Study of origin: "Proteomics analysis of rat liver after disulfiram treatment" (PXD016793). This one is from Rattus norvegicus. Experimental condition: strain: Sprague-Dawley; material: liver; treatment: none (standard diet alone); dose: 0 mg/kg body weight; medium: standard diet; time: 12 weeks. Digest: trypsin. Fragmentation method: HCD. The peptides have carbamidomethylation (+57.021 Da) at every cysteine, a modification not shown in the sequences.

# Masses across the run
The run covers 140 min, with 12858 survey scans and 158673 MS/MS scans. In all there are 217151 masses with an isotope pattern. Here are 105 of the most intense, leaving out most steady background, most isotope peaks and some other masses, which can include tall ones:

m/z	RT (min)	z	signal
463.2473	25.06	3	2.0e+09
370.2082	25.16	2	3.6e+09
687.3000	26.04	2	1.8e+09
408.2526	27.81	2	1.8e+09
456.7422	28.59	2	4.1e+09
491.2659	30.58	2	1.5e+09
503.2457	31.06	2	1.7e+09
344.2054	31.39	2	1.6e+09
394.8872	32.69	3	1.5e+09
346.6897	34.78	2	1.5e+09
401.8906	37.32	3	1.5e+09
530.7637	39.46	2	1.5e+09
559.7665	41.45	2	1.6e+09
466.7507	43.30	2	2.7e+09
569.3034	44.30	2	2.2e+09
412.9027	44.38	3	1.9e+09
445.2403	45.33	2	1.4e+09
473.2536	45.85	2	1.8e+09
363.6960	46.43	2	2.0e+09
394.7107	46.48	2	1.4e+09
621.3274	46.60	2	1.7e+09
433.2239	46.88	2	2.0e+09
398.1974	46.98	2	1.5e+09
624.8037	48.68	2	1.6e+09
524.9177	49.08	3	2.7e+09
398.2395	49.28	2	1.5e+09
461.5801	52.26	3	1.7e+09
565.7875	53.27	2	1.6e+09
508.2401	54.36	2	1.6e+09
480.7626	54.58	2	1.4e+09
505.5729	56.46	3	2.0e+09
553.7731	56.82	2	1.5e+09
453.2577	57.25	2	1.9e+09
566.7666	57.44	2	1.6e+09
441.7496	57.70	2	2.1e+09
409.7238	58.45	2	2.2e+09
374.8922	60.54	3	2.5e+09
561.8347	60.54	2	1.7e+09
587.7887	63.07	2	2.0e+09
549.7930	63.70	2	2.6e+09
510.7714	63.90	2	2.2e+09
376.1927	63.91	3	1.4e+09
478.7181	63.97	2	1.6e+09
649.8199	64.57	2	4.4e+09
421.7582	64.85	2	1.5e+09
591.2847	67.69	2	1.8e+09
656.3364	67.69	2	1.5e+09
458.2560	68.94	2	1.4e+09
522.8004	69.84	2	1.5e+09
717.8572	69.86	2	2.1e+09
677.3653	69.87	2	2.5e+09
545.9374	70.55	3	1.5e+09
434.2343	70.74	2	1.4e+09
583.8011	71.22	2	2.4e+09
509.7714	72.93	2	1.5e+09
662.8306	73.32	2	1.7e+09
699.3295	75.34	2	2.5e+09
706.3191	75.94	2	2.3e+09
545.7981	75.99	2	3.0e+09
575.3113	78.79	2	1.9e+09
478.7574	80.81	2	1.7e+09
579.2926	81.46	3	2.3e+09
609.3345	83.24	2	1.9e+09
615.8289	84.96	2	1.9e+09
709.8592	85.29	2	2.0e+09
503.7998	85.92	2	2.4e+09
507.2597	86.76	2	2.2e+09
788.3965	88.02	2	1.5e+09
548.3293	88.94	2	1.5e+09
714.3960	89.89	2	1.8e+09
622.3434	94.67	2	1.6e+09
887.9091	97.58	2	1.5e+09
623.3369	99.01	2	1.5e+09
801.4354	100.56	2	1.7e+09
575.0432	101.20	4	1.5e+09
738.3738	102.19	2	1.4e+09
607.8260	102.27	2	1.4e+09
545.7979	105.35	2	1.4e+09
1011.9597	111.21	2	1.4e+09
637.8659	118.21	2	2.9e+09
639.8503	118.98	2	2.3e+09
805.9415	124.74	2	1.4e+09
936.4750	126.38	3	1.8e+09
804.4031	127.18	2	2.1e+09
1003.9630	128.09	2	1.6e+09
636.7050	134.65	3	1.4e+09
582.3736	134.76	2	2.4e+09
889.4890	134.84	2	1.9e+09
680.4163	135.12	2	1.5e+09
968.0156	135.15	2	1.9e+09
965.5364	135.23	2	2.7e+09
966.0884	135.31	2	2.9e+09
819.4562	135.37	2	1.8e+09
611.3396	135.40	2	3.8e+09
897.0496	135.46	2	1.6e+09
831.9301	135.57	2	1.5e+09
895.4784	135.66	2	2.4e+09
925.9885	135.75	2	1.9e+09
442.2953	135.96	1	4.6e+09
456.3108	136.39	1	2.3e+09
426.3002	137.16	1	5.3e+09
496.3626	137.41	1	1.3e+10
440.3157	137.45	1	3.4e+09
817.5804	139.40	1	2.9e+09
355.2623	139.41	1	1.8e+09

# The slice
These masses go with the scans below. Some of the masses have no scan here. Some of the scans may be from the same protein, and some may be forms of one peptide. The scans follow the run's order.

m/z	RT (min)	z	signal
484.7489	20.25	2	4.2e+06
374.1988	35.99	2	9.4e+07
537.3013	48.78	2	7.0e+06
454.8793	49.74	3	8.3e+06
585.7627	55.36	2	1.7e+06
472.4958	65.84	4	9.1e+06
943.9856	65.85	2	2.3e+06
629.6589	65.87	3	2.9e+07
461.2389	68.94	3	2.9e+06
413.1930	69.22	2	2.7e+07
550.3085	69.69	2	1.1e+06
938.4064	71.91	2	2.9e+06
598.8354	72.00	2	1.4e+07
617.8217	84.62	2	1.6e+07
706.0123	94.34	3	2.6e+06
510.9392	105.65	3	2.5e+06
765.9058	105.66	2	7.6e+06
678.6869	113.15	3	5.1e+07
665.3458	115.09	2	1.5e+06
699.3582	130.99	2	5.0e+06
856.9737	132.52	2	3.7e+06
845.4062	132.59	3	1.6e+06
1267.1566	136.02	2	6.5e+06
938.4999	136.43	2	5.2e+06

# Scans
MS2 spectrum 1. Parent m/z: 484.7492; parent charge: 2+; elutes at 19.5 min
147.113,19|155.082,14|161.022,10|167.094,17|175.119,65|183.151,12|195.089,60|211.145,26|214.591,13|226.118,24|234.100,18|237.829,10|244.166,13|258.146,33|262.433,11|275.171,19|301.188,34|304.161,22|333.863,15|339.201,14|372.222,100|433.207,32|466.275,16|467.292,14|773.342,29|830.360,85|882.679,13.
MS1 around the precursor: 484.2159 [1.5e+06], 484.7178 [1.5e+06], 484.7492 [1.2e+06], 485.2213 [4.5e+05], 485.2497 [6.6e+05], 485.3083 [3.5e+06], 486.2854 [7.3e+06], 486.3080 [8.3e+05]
Likeliest peptide: not identified

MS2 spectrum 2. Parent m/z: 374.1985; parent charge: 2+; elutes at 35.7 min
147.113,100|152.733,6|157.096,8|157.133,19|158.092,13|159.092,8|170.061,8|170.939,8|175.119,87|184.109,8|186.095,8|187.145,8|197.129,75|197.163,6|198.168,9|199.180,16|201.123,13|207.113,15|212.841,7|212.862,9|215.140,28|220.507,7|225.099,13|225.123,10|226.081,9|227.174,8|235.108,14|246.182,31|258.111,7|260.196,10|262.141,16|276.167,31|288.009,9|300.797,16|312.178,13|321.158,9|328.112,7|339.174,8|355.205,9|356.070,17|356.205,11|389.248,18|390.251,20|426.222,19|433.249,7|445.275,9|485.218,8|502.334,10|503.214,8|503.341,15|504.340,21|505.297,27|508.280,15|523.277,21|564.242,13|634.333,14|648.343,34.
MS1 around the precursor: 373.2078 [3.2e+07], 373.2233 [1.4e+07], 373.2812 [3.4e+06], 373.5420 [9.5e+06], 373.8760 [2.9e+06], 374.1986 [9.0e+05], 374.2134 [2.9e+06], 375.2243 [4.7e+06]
Likeliest peptide: none found

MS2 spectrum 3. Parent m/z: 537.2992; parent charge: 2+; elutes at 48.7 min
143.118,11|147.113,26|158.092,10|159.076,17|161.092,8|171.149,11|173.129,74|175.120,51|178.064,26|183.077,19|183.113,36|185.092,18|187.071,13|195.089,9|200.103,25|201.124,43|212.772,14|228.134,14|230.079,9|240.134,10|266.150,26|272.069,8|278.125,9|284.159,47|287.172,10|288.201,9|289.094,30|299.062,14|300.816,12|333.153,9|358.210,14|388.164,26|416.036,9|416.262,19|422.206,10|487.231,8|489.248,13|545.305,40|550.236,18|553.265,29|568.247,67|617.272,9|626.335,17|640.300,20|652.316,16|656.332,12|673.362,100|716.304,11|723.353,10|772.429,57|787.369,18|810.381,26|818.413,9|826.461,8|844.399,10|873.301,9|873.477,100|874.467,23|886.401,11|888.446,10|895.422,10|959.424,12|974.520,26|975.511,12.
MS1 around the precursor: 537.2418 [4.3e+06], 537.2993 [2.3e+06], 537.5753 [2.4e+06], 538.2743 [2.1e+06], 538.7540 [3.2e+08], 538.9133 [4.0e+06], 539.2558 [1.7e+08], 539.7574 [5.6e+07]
Likeliest peptide: VTTVQEQLR
Confidence: 99%
From: spleen exonuclease (Pld4, A6KBW2)
Annotation: 158.09 (y_1-17) | 173.13 (a_2) | 175.12 (y_1) | 183.11 (b_2-18) | 201.12 (b_2) | 228.13 (internal VQ) | 284.16 (b_3-18) | 288.20 (y_2) | 416.26 (y_3) | 545.31 (y_4) | 656.33 (y_5-17) | 673.36 (y_5) | 772.43 (y_6) | 873.48 (y_7) | 974.52 (y_8)

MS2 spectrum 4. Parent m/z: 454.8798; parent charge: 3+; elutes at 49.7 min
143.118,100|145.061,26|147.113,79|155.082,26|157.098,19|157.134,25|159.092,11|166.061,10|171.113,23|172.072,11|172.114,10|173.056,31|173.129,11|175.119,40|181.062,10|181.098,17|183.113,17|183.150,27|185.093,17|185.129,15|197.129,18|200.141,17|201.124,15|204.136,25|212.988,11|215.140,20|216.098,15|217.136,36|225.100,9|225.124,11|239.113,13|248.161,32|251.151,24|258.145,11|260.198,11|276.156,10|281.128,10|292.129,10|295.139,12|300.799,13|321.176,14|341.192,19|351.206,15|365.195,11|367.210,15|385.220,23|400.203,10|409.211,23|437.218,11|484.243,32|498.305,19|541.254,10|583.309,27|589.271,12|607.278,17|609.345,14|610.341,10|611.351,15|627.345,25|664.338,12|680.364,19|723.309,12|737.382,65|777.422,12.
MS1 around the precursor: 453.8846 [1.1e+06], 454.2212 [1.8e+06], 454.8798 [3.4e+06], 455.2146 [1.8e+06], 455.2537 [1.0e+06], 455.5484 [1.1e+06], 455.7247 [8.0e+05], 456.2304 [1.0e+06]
Likeliest peptide: unassigned
Several fragments fit a peptide of similar m/z: GIGPVYSSK (2+, m/z 454.25): 147.11 (y_1) | 171.11 (b_2) | 321.18 (y_3) | 484.24 (y_4) | 583.31 (y_5) | 680.36 (y_6) | 737.38 (y_7)

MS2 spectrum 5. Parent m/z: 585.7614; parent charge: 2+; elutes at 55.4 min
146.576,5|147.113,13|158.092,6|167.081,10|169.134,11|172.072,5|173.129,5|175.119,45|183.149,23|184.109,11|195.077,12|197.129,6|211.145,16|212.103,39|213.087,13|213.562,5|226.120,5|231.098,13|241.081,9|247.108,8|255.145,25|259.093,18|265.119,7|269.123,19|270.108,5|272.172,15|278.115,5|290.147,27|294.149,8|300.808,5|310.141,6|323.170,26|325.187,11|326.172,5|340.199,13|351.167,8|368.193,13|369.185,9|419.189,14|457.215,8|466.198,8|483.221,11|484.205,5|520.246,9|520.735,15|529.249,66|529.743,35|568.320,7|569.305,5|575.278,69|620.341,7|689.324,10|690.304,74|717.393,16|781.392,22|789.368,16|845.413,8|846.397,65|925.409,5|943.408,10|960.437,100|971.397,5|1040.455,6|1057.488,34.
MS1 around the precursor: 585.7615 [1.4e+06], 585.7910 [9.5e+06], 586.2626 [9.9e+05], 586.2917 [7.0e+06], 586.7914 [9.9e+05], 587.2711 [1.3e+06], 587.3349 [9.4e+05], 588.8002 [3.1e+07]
Likeliest peptide: EEMPVQYM[Oxidation]K
Confidence: 90%
From: Beta-hexosaminidase subunit alpha (Hexa, Q641X3)
Annotation: 147.11 (y_1) | 231.10 (a_2) | 241.08 (b_2-18) | 259.09 (b_2) | 294.15 (y_2) | 457.22 (y_3) | 620.34 (y_5-64) | 717.39 (y_6-64) | 781.39 (y_6)

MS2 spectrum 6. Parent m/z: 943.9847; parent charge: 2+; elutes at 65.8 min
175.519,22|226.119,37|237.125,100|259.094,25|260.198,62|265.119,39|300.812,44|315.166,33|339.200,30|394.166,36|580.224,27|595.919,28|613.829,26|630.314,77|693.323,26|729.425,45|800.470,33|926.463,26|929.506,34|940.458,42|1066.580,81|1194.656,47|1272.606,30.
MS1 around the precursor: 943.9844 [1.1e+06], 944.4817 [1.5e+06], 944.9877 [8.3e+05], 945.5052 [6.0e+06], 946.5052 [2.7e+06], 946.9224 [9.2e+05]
Likeliest peptide: TYEEGLKHEANNLQLK
Confidence: 99%
From: Stress-induced-phosphoprotein 1 (Stip1, O35814)
Annotation: 237.13 (a_2) | 259.09 (internal EE) | 260.20 (y_2) | 265.12 (b_2) | 394.17 (b_3) | 580.22 (b_5) | 693.32 (b_6) | 729.43 (y_6) | 800.47 (y_7) | 929.51 (y_8) | 940.46 (b_8-18) | 1066.58 (y_9) | 1194.66 (y_10) | 1272.61 (b_11)

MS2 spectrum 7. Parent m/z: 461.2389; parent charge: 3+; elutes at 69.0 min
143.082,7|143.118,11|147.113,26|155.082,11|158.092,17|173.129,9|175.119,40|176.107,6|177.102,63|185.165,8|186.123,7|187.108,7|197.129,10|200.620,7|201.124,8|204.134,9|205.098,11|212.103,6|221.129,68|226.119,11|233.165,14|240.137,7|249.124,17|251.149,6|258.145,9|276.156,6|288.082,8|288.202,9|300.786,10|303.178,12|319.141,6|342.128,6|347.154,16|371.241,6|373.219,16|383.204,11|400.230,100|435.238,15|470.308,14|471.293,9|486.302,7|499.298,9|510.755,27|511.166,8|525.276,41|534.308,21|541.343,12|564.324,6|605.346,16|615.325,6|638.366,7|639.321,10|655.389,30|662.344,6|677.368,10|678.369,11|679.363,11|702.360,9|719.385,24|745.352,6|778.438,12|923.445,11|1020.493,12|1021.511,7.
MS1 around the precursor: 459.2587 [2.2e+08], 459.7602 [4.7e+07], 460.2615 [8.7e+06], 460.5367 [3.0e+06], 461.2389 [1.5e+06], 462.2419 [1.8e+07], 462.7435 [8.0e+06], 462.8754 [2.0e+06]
Likeliest peptide: TFIPNEKFEEK
Confidence: 98%
From: Small ribosomal subunit protein mS39 (Ptcd3, A0A8I6ANU2)
Annotation: 147.11 (y_1) | 221.13 (a_2) | 249.12 (b_2) | 258.15 (y_2-18) | 276.16 (y_2) | 510.76 (y_8(2+)) | 923.45 (y_7) | 1020.49 (y_8)

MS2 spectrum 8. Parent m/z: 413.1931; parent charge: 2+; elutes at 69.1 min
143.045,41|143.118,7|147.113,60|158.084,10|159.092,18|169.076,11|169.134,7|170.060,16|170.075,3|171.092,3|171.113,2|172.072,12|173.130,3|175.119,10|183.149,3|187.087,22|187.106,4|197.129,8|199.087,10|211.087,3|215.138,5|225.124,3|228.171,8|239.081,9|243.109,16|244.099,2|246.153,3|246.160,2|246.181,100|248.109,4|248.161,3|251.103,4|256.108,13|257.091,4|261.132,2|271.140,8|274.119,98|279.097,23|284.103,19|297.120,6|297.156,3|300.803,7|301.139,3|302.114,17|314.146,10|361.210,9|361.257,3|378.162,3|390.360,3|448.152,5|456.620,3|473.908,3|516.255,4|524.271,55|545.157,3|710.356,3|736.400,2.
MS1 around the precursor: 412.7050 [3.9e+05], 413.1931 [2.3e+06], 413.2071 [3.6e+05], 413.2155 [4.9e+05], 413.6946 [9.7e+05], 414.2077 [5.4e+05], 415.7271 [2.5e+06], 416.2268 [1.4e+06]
Likeliest peptide: unassigned

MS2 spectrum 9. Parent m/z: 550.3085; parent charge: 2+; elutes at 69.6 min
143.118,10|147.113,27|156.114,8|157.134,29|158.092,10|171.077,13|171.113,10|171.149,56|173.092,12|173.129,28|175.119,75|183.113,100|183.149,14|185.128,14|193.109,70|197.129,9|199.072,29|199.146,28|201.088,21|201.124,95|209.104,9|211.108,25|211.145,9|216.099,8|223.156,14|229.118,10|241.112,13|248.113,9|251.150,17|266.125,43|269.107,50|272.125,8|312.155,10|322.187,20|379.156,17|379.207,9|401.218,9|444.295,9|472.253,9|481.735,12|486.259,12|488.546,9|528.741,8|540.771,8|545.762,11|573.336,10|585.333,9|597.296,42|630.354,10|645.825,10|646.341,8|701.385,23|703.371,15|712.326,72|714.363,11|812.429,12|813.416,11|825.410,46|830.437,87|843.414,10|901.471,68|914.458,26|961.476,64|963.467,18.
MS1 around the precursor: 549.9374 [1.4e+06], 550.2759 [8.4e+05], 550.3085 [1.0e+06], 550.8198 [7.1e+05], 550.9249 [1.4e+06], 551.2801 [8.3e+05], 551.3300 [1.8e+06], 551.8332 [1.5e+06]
Likeliest peptide: VVAEALENVR
Confidence: 85%
From: F-box protein 22 (Fbxo22, Q32Q88)
Annotation: 158.09 (y_1-17) | 171.15 (a_2) | 175.12 (y_1) | 199.15 (b_2) | 272.13 (internal AEA) | 630.35 (y_5) | 701.39 (y_6) | 812.43 (y_7-18) | 813.42 (y_7-17) | 830.44 (y_7) | 901.47 (y_8)

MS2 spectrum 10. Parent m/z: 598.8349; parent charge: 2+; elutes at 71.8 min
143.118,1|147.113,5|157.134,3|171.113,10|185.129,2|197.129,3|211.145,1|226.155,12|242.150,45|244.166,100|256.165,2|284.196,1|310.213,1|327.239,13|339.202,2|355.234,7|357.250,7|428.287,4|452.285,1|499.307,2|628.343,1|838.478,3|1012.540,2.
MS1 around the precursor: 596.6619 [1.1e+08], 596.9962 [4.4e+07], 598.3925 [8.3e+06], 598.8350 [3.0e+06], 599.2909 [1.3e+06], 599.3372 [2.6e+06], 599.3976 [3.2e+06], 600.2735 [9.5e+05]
Likeliest peptide: ALSSPIEPVQR
Confidence: 75%
Lower-ranked matches: EGERALPSIPK (5%)
From: Proteasome subunit beta type-10 (Psmb10, Q4KM35), if the peptide is right
Annotation (best match): 157.13 (a_2) | 185.13 (b_2) | 197.13 (internal PV) | 211.15 (internal PI) | 244.17 (a_3) | 499.31 (y_4) | 628.34 (y_5) | 838.48 (y_7) | 1012.54 (y_9)

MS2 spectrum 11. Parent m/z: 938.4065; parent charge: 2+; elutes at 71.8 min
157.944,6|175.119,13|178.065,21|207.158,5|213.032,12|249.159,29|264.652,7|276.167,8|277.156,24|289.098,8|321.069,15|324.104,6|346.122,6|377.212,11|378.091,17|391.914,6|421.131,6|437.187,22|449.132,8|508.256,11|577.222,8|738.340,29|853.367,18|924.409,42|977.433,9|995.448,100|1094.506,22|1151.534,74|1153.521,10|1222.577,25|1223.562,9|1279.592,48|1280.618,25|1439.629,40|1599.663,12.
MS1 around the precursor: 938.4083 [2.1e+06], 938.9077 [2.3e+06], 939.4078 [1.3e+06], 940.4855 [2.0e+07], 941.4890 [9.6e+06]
Likeliest peptide: IYCCGAGVAADTEMTTR
Confidence: 99%
From: Proteasome subunit beta type-10 (Psmb10, Q4KM35)
Annotation: 175.12 (y_1) | 249.16 (a_2) | 276.17 (y_2) | 277.16 (b_2) | 289.10 (internal CGA) | 321.07 (internal CC) | 324.10 (internal YC) | 346.12 (internal DTE) | 377.21 (y_3) | 378.09 (internal CCG) | 437.19 (b_3) | 508.26 (y_4) | 738.34 (y_6) | 853.37 (y_7) | 924.41 (y_8) | 977.43 (y_9-18) | 995.45 (y_9) | 1094.51 (y_10) | 1151.53 (y_11) | 1222.58 (y_12) | 1279.59 (y_13) | 1439.63 (y_14) | 1599.66 (y_15)

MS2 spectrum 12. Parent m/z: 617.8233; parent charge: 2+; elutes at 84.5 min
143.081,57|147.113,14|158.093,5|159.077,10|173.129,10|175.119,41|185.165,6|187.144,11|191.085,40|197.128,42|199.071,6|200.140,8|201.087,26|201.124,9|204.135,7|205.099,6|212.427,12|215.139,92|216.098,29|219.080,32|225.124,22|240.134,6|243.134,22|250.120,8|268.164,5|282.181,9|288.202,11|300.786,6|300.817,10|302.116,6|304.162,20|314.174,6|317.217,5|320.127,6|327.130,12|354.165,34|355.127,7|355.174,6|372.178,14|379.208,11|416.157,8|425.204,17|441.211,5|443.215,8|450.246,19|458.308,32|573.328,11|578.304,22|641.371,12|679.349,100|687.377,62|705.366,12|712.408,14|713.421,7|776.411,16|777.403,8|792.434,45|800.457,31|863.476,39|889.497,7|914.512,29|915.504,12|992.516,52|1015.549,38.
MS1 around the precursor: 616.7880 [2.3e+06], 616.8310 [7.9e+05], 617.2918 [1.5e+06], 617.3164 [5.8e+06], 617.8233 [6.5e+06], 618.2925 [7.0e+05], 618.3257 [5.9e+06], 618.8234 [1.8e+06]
Likeliest peptide: EIEAITQAGFR
Confidence: 99%
From: Beta-hexosaminidase subunit alpha (Hexa, Q641X3)
Annotation: 158.09 (y_1-17) | 175.12 (y_1) | 201.09 (internal EA) | 205.10 (internal GF) | 215.14 (a_2) | 225.12 (b_2-18) | 243.13 (b_2) | 354.17 (b_3-18) | 372.18 (b_3) | 379.21 (y_3) | 425.20 (b_4-18) | 443.22 (b_4) | 450.25 (y_4) | 578.30 (y_5) | 679.35 (y_6) | 792.43 (y_7) | 863.48 (y_8) | 992.52 (y_9)
Probably co-isolated: SMTNINDGLLR (2+, m/z 617.32): 219.08 (b_2) | 288.20 (y_2) | 320.13 (b_3) | 458.31 (y_4) | 687.38 (y_6) | 800.46 (y_7) | 1015.55 (y_9)

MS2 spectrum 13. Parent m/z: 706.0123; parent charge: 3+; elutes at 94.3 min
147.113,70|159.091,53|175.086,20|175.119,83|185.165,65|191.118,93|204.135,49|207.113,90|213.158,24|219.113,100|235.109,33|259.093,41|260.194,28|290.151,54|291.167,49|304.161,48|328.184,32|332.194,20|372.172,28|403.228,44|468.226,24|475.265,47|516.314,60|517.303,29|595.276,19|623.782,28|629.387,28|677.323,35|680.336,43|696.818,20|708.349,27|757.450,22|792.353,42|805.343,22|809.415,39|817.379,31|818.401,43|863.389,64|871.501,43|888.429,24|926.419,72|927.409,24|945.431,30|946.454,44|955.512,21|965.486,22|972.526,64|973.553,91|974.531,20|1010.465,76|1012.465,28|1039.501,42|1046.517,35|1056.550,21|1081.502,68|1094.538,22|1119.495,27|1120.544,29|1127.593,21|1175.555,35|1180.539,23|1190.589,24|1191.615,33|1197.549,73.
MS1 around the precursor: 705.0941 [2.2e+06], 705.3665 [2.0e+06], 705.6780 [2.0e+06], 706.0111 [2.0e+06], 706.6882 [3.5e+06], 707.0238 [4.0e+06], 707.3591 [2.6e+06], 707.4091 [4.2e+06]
Likeliest peptide: DKHSPELQVAFADCAADIK picked at isotope +1
Confidence: 99%
From: Small ribosomal subunit protein mS39 (Ptcd3, A0A8I6ANU2)
Annotation: 147.11 (y_1) | 260.19 (y_2) | 468.23 (b_4) | 517.30 (y_5) | 677.32 (y_6) | 792.35 (y_7) | 863.39 (y_8) | 1010.47 (y_9) | 1081.50 (y_10)

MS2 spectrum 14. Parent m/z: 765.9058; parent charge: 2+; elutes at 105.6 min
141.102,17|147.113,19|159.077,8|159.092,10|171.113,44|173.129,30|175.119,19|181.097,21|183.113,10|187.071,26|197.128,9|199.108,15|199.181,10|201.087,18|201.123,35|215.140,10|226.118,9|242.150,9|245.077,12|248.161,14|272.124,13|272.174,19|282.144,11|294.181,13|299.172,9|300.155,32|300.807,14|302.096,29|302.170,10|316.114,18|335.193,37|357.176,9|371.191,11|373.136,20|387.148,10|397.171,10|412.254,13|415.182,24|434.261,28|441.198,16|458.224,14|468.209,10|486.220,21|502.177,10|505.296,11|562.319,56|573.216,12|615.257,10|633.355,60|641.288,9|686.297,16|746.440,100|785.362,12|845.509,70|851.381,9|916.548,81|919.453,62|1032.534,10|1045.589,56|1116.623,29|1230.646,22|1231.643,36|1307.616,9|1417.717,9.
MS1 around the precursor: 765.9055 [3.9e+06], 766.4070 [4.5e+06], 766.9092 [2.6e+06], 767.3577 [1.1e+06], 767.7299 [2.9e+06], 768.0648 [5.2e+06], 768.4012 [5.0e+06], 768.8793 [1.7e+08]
Likeliest peptide: LGEDAEAVLAGAVSTK
Confidence: 99%
From: Mitochondrial coenzyme A transporter SLC25A42 (Slc25a42, P0C546)
Annotation: 147.11 (y_1) | 159.08 (internal GE-28) | 171.11 (b_2) | 187.07 (internal GE) | 201.09 (internal AE) | 242.15 (internal LAG) | 245.08 (internal ED) | 248.16 (y_2) | 272.12 (internal AEA) | 282.14 (b_3-18) | 299.17 (internal AGAV) | 300.16 (b_3) | 302.10 (internal GED) | 316.11 (internal EDA) | 335.19 (y_3) | 371.19 (internal AEAV) | 373.14 (internal GEDA) | 387.15 (internal DAEA) | 397.17 (b_4-18) | 415.18 (b_4) | 434.26 (y_4) | 458.22 (a_5) | 468.21 (b_5-18) | 486.22 (b_5) | 505.30 (y_5) | 562.32 (y_6) | 615.26 (b_6) | 633.36 (y_7) | 686.30 (b_7) | 746.44 (y_8) | 785.36 (b_8) | 845.51 (y_9) | 916.55 (y_10) | 1045.59 (y_11) | 1116.62 (y_12) | 1231.64 (y_13) | 1417.72 (y_15)

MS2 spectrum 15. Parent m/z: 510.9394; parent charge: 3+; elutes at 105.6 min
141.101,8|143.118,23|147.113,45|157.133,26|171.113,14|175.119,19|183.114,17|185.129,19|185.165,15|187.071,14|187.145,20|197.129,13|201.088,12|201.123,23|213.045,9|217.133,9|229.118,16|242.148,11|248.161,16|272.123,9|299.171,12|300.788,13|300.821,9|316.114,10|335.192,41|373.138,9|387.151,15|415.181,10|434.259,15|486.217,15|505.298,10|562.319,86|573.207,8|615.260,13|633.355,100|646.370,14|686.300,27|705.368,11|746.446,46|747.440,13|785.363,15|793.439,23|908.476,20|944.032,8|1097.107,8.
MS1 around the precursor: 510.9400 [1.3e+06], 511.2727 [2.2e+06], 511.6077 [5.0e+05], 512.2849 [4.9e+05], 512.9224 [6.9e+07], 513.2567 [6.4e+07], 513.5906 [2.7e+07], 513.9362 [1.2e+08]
The same neutral mass as scan 14, at another charge and at about the same time. Shared peaks include scan 14's y_1, y_2, y_3, y_4, y_5, y_6, y_7 and y_8.
Likeliest peptide: LGEDAEAVLAGAVSTK
Confidence: 99%
From: Mitochondrial coenzyme A transporter SLC25A42 (Slc25a42, P0C546)
Annotation: 143.12 (a_2) | 147.11 (y_1) | 157.13 (internal LA-28) | 171.11 (b_2) | 185.13 (internal LA) | 187.07 (internal GE) | 201.09 (internal AE) | 242.15 (internal LAG) | 248.16 (y_2) | 272.12 (internal AEA) | 299.17 (internal AGAV) | 316.11 (internal EDA) | 335.19 (y_3) | 387.15 (internal DAEA) | 415.18 (b_4) | 434.26 (y_4) | 486.22 (b_5) | 505.30 (y_5) | 562.32 (y_6) | 615.26 (b_6) | 633.36 (y_7) | 686.30 (b_7) | 746.45 (y_8) | 785.36 (b_8)

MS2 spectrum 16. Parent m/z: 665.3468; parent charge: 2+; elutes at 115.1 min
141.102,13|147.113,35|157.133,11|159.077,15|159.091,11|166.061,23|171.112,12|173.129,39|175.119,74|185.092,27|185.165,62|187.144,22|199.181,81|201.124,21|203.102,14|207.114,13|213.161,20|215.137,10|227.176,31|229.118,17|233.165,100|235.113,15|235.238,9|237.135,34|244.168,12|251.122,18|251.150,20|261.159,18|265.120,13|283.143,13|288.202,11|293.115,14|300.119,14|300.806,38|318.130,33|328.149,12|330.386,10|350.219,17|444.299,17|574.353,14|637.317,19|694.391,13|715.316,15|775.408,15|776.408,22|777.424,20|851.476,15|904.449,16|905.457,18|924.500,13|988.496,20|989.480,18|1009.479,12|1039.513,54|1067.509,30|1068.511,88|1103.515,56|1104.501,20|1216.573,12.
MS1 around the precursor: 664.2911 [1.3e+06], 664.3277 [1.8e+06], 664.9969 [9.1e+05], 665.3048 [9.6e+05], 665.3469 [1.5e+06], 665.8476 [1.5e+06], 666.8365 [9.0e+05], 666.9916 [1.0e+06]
Likeliest peptide: LIDFM[Oxidation]YSGVLR
Confidence: 99%
From: Zinc finger and BTB domain containing 20 (Zbtb20, D4A1U1)
Annotation: 175.12 (y_1) | 199.18 (a_2) | 227.18 (b_2) | 288.20 (y_2) | 444.30 (y_4) | 694.39 (y_6) | 777.42 (y_7-64) | 924.50 (y_8-64) | 988.50 (y_8) | 1103.52 (y_9)

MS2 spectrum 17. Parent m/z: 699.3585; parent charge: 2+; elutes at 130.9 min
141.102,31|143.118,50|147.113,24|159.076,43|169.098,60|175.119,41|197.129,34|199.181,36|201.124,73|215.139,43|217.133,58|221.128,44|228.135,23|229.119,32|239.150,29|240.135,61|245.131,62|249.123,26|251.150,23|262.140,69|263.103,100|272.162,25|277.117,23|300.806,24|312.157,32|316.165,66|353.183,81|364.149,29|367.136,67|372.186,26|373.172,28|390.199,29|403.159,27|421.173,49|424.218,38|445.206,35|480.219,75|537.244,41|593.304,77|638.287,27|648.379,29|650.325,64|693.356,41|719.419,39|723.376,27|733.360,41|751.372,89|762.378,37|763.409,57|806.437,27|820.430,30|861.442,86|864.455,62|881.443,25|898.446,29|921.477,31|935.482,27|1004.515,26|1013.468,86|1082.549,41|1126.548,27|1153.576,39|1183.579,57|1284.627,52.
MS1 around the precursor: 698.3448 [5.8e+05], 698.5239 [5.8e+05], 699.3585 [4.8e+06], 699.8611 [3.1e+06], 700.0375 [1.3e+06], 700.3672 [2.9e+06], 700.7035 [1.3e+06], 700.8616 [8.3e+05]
Likeliest peptide: FPAFELGFVQKD
Confidence: 99%
From: LanC like glutathione S-transferase 2 (Lancl2, A0ABK0LJ32)
Annotation: 217.13 (a_2) | 245.13 (b_2) | 262.14 (y_2) | 316.17 (b_3) | 372.19 (y_3-18) | 373.17 (y_3-17) | 390.20 (y_3) | 693.36 (y_6) | 762.38 (b_7) | 806.44 (y_7) | 935.48 (y_8) | 1082.55 (y_9) | 1153.58 (y_10)

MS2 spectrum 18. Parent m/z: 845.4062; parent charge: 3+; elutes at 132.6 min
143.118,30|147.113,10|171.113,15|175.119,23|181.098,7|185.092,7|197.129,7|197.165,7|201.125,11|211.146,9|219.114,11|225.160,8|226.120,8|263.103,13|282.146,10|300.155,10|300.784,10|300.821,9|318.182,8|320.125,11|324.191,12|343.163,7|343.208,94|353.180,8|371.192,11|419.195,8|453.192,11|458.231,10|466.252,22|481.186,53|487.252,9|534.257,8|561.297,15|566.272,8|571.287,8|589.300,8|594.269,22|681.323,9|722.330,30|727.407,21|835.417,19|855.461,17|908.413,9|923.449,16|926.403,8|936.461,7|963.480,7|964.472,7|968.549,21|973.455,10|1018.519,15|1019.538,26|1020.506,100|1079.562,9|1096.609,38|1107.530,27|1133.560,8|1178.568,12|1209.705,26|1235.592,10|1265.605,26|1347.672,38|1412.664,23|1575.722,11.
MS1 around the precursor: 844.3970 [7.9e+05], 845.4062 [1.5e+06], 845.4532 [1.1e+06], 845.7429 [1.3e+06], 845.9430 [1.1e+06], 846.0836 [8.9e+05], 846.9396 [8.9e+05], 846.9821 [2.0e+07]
Likeliest peptide: GLFDGVPTTAYFSASPPSLCPHGR
Confidence: 99%
From: spleen exonuclease (Pld4, A6KBW2)
Annotation: 143.12 (a_2) | 171.11 (b_2) | 175.12 (y_1) | 282.15 (internal SPP) | 300.16 (internal PTT) | 318.18 (b_3) | 320.13 (internal FDG) | 343.16 (internal SASP) | 353.18 (internal ASPP) | 371.19 (internal PTTA) | 419.20 (internal FDGV) | 466.25 (y_4) | 534.26 (internal PTTAY) | 571.29 (b_6-18) | 589.30 (b_6) | 681.32 (internal PTTAYF) | 722.33 (y_6-17) | 923.45 (y_8) | 964.47 (y_18-18(2+)) | 973.46 (y_18(2+)) | 1020.51 (y_9) | 1107.53 (y_10) | 1178.57 (y_11) | 1265.61 (y_12) | 1412.66 (y_13) | 1575.72 (y_14)

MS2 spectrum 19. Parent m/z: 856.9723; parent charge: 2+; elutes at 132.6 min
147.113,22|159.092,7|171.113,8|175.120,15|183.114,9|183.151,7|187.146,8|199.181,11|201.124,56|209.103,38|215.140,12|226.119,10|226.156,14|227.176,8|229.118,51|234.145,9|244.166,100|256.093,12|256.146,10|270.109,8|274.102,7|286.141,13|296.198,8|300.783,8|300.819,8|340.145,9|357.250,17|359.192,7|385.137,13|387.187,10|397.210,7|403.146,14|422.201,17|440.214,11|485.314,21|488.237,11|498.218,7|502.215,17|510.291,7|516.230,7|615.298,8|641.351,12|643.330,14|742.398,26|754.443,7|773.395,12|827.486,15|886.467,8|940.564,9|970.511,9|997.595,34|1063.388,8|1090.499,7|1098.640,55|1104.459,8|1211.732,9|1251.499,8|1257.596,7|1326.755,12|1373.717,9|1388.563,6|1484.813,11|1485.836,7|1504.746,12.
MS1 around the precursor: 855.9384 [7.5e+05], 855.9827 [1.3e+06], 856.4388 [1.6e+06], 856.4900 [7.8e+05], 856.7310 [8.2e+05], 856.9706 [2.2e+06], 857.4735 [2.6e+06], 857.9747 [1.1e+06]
Likeliest peptide: VEGTDITGIEEIVIPK
Confidence: 99%
From: Small ribosomal subunit protein mS39 (Ptcd3, A0A8I6ANU2)
Annotation: 147.11 (y_1) | 171.11 (internal GI) | 187.15 (internal IT-28) | 201.12 (a_2) | 215.14 (internal IT) | 226.16 (y_2-18) | 229.12 (b_2) | 244.17 (y_2) | 256.09 (internal GTD-18) | 274.10 (internal GTD) | 286.14 (b_3) | 357.25 (y_3) | 359.19 (a_4) | 387.19 (b_4) | 403.15 (internal EGTD) | 502.22 (b_5) | 615.30 (b_6) | 827.49 (y_7) | 940.56 (y_8) | 997.60 (y_9) | 1098.64 (y_10) | 1211.73 (y_11) | 1326.76 (y_12) | 1484.81 (y_14)

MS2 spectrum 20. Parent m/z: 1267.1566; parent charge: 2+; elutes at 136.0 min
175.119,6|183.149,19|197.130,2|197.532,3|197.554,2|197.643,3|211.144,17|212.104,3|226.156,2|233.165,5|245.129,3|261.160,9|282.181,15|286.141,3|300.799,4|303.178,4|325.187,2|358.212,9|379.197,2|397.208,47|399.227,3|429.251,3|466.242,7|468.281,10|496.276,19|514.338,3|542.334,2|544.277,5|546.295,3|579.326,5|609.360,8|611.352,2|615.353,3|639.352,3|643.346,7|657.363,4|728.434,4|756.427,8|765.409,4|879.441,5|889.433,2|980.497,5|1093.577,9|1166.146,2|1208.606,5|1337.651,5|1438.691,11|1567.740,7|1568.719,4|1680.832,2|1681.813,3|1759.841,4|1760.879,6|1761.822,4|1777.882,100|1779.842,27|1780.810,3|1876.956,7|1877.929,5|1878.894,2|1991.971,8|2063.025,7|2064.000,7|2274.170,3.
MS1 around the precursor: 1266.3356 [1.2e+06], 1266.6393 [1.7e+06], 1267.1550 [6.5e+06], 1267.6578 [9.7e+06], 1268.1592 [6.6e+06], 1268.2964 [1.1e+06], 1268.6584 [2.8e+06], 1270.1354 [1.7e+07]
Likeliest peptide: IFPIADVPLETEDLTNWLYQR
Confidence: 99%
From: Lysophosphatidylglycerol acyltransferase 1 (Lpgat1, F1LTX8)
Annotation: 175.12 (y_1) | 183.15 (internal PI-28) | 197.13 (internal VP) | 211.14 (internal PI) | 233.17 (a_2) | 245.13 (internal FP) | 261.16 (b_2) | 282.18 (internal PIA) | 286.14 (internal ADV) | 303.18 (y_2) | 358.21 (b_3) | 397.21 (internal PIAD) | 399.23 (internal IADV) | 429.25 (internal FPIA) | 466.24 (y_3) | 496.28 (internal PIADV) | 514.34 (a_5) | 542.33 (b_5) | 579.33 (y_4) | 639.35 (b_6-18) | 657.36 (b_6) | 728.43 (a_7) | 756.43 (b_7) | 765.41 (y_5) | 879.44 (y_6) | 889.43 (y_14(2+)) | 980.50 (y_7) | 1093.58 (y_8) | 1208.61 (y_9) | 1337.65 (y_10) | 1438.69 (y_11) | 1567.74 (y_12) | 1680.83 (y_13) | 1759.84 (y_14-18) | 1777.88 (y_14) | 1876.96 (y_15) | 1991.97 (y_16) | 2063.03 (y_17)

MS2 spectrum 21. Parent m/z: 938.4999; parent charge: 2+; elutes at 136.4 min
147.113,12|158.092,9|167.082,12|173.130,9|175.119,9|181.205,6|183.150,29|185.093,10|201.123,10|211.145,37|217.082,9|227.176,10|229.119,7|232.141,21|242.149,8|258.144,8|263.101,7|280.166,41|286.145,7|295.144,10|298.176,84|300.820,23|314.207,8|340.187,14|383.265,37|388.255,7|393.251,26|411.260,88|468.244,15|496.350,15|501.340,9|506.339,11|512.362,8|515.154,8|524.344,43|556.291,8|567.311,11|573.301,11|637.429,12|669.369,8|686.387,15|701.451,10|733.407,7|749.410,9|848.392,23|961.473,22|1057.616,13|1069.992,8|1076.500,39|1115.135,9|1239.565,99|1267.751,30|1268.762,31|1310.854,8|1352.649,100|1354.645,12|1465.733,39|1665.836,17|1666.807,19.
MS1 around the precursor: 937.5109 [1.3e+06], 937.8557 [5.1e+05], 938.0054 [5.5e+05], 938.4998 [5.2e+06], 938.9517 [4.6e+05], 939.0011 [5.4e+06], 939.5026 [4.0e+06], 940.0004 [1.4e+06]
Likeliest peptide: IPSLIIYDIMNELEGR
Confidence: 99%
From: Small ribosomal subunit protein mS39 (Ptcd3, A0A8I6ANU2)
Annotation: 158.09 (y_1-17) | 167.08 (internal PS-18) | 173.13 (internal SL-28) | 175.12 (y_1) | 183.15 (a_2) | 185.09 (internal PS) | 201.12 (internal SL) | 211.15 (b_2) | 227.18 (internal LI) | 229.12 (internal DI) | 232.14 (y_2) | 280.17 (b_3-18) | 298.18 (b_3) | 314.21 (internal SLI) | 383.27 (a_4) | 393.25 (b_4-18) | 411.26 (b_4) | 496.35 (a_5) | 506.34 (b_5-18) | 524.34 (b_5) | 637.43 (b_6) | 848.39 (y_7) | 961.47 (y_8) | 1076.50 (y_9) | 1239.57 (y_10) | 1352.65 (y_11) | 1465.73 (y_12) | 1665.84 (y_14)

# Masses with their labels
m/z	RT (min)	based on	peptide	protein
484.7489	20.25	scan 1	unlabelled	-
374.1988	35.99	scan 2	unlabelled	-
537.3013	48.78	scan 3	VTTVQEQLR	Pld4
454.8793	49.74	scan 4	unlabelled	-
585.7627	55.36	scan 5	EEMPVQYM[Oxidation]K	Hexa
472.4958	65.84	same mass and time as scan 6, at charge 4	TYEEGLKHEANNLQLK	Stip1
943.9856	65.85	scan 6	TYEEGLKHEANNLQLK	Stip1
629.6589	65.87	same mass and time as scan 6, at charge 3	TYEEGLKHEANNLQLK	Stip1
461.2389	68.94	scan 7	TFIPNEKFEEK	Ptcd3
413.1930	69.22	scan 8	unlabelled	-
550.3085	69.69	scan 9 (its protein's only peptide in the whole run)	VVAEALENVR	Fbxo22 (rests on one peptide)
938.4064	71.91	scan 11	IYCCGAGVAADTEMTTR	Psmb10
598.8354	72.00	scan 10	ALSSPIEPVQR (uncertain)	Psmb10, if the peptide is right
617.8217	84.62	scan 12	EIEAITQAGFR	Hexa
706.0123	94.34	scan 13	DKHSPELQVAFADCAADIK picked at isotope +1	Ptcd3
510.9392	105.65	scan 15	LGEDAEAVLAGAVSTK	Slc25a42
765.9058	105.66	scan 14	LGEDAEAVLAGAVSTK	Slc25a42
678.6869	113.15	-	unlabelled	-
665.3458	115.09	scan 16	LIDFM[Oxidation]YSGVLR	Zbtb20
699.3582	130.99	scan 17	FPAFELGFVQKD	Lancl2
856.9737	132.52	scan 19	VEGTDITGIEEIVIPK	Ptcd3
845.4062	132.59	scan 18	GLFDGVPTTAYFSASPPSLCPHGR	Pld4
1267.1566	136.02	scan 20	IFPIADVPLETEDLTNWLYQR	Lpgat1
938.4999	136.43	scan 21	IPSLIIYDIMNELEGR	Ptcd3

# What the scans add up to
- Scans 3 and 18: 2 peptides of spleen exonuclease (Pld4, A6KBW2). These scans cover residues 318-341 and 495-503 of its 529 residues.
- Scans 5 and 12: 2 peptides of Beta-hexosaminidase subunit alpha (Hexa, Q641X3). These scans cover residues 393-412 of its 528 residues.
- Scans 7, 13, 19 and 21: 4 peptides of Small ribosomal subunit protein mS39 (Ptcd3, A0A8I6ANU2). These scans cover residues 71-86, 325-335, 411-426 and 561-579 of its 747 residues.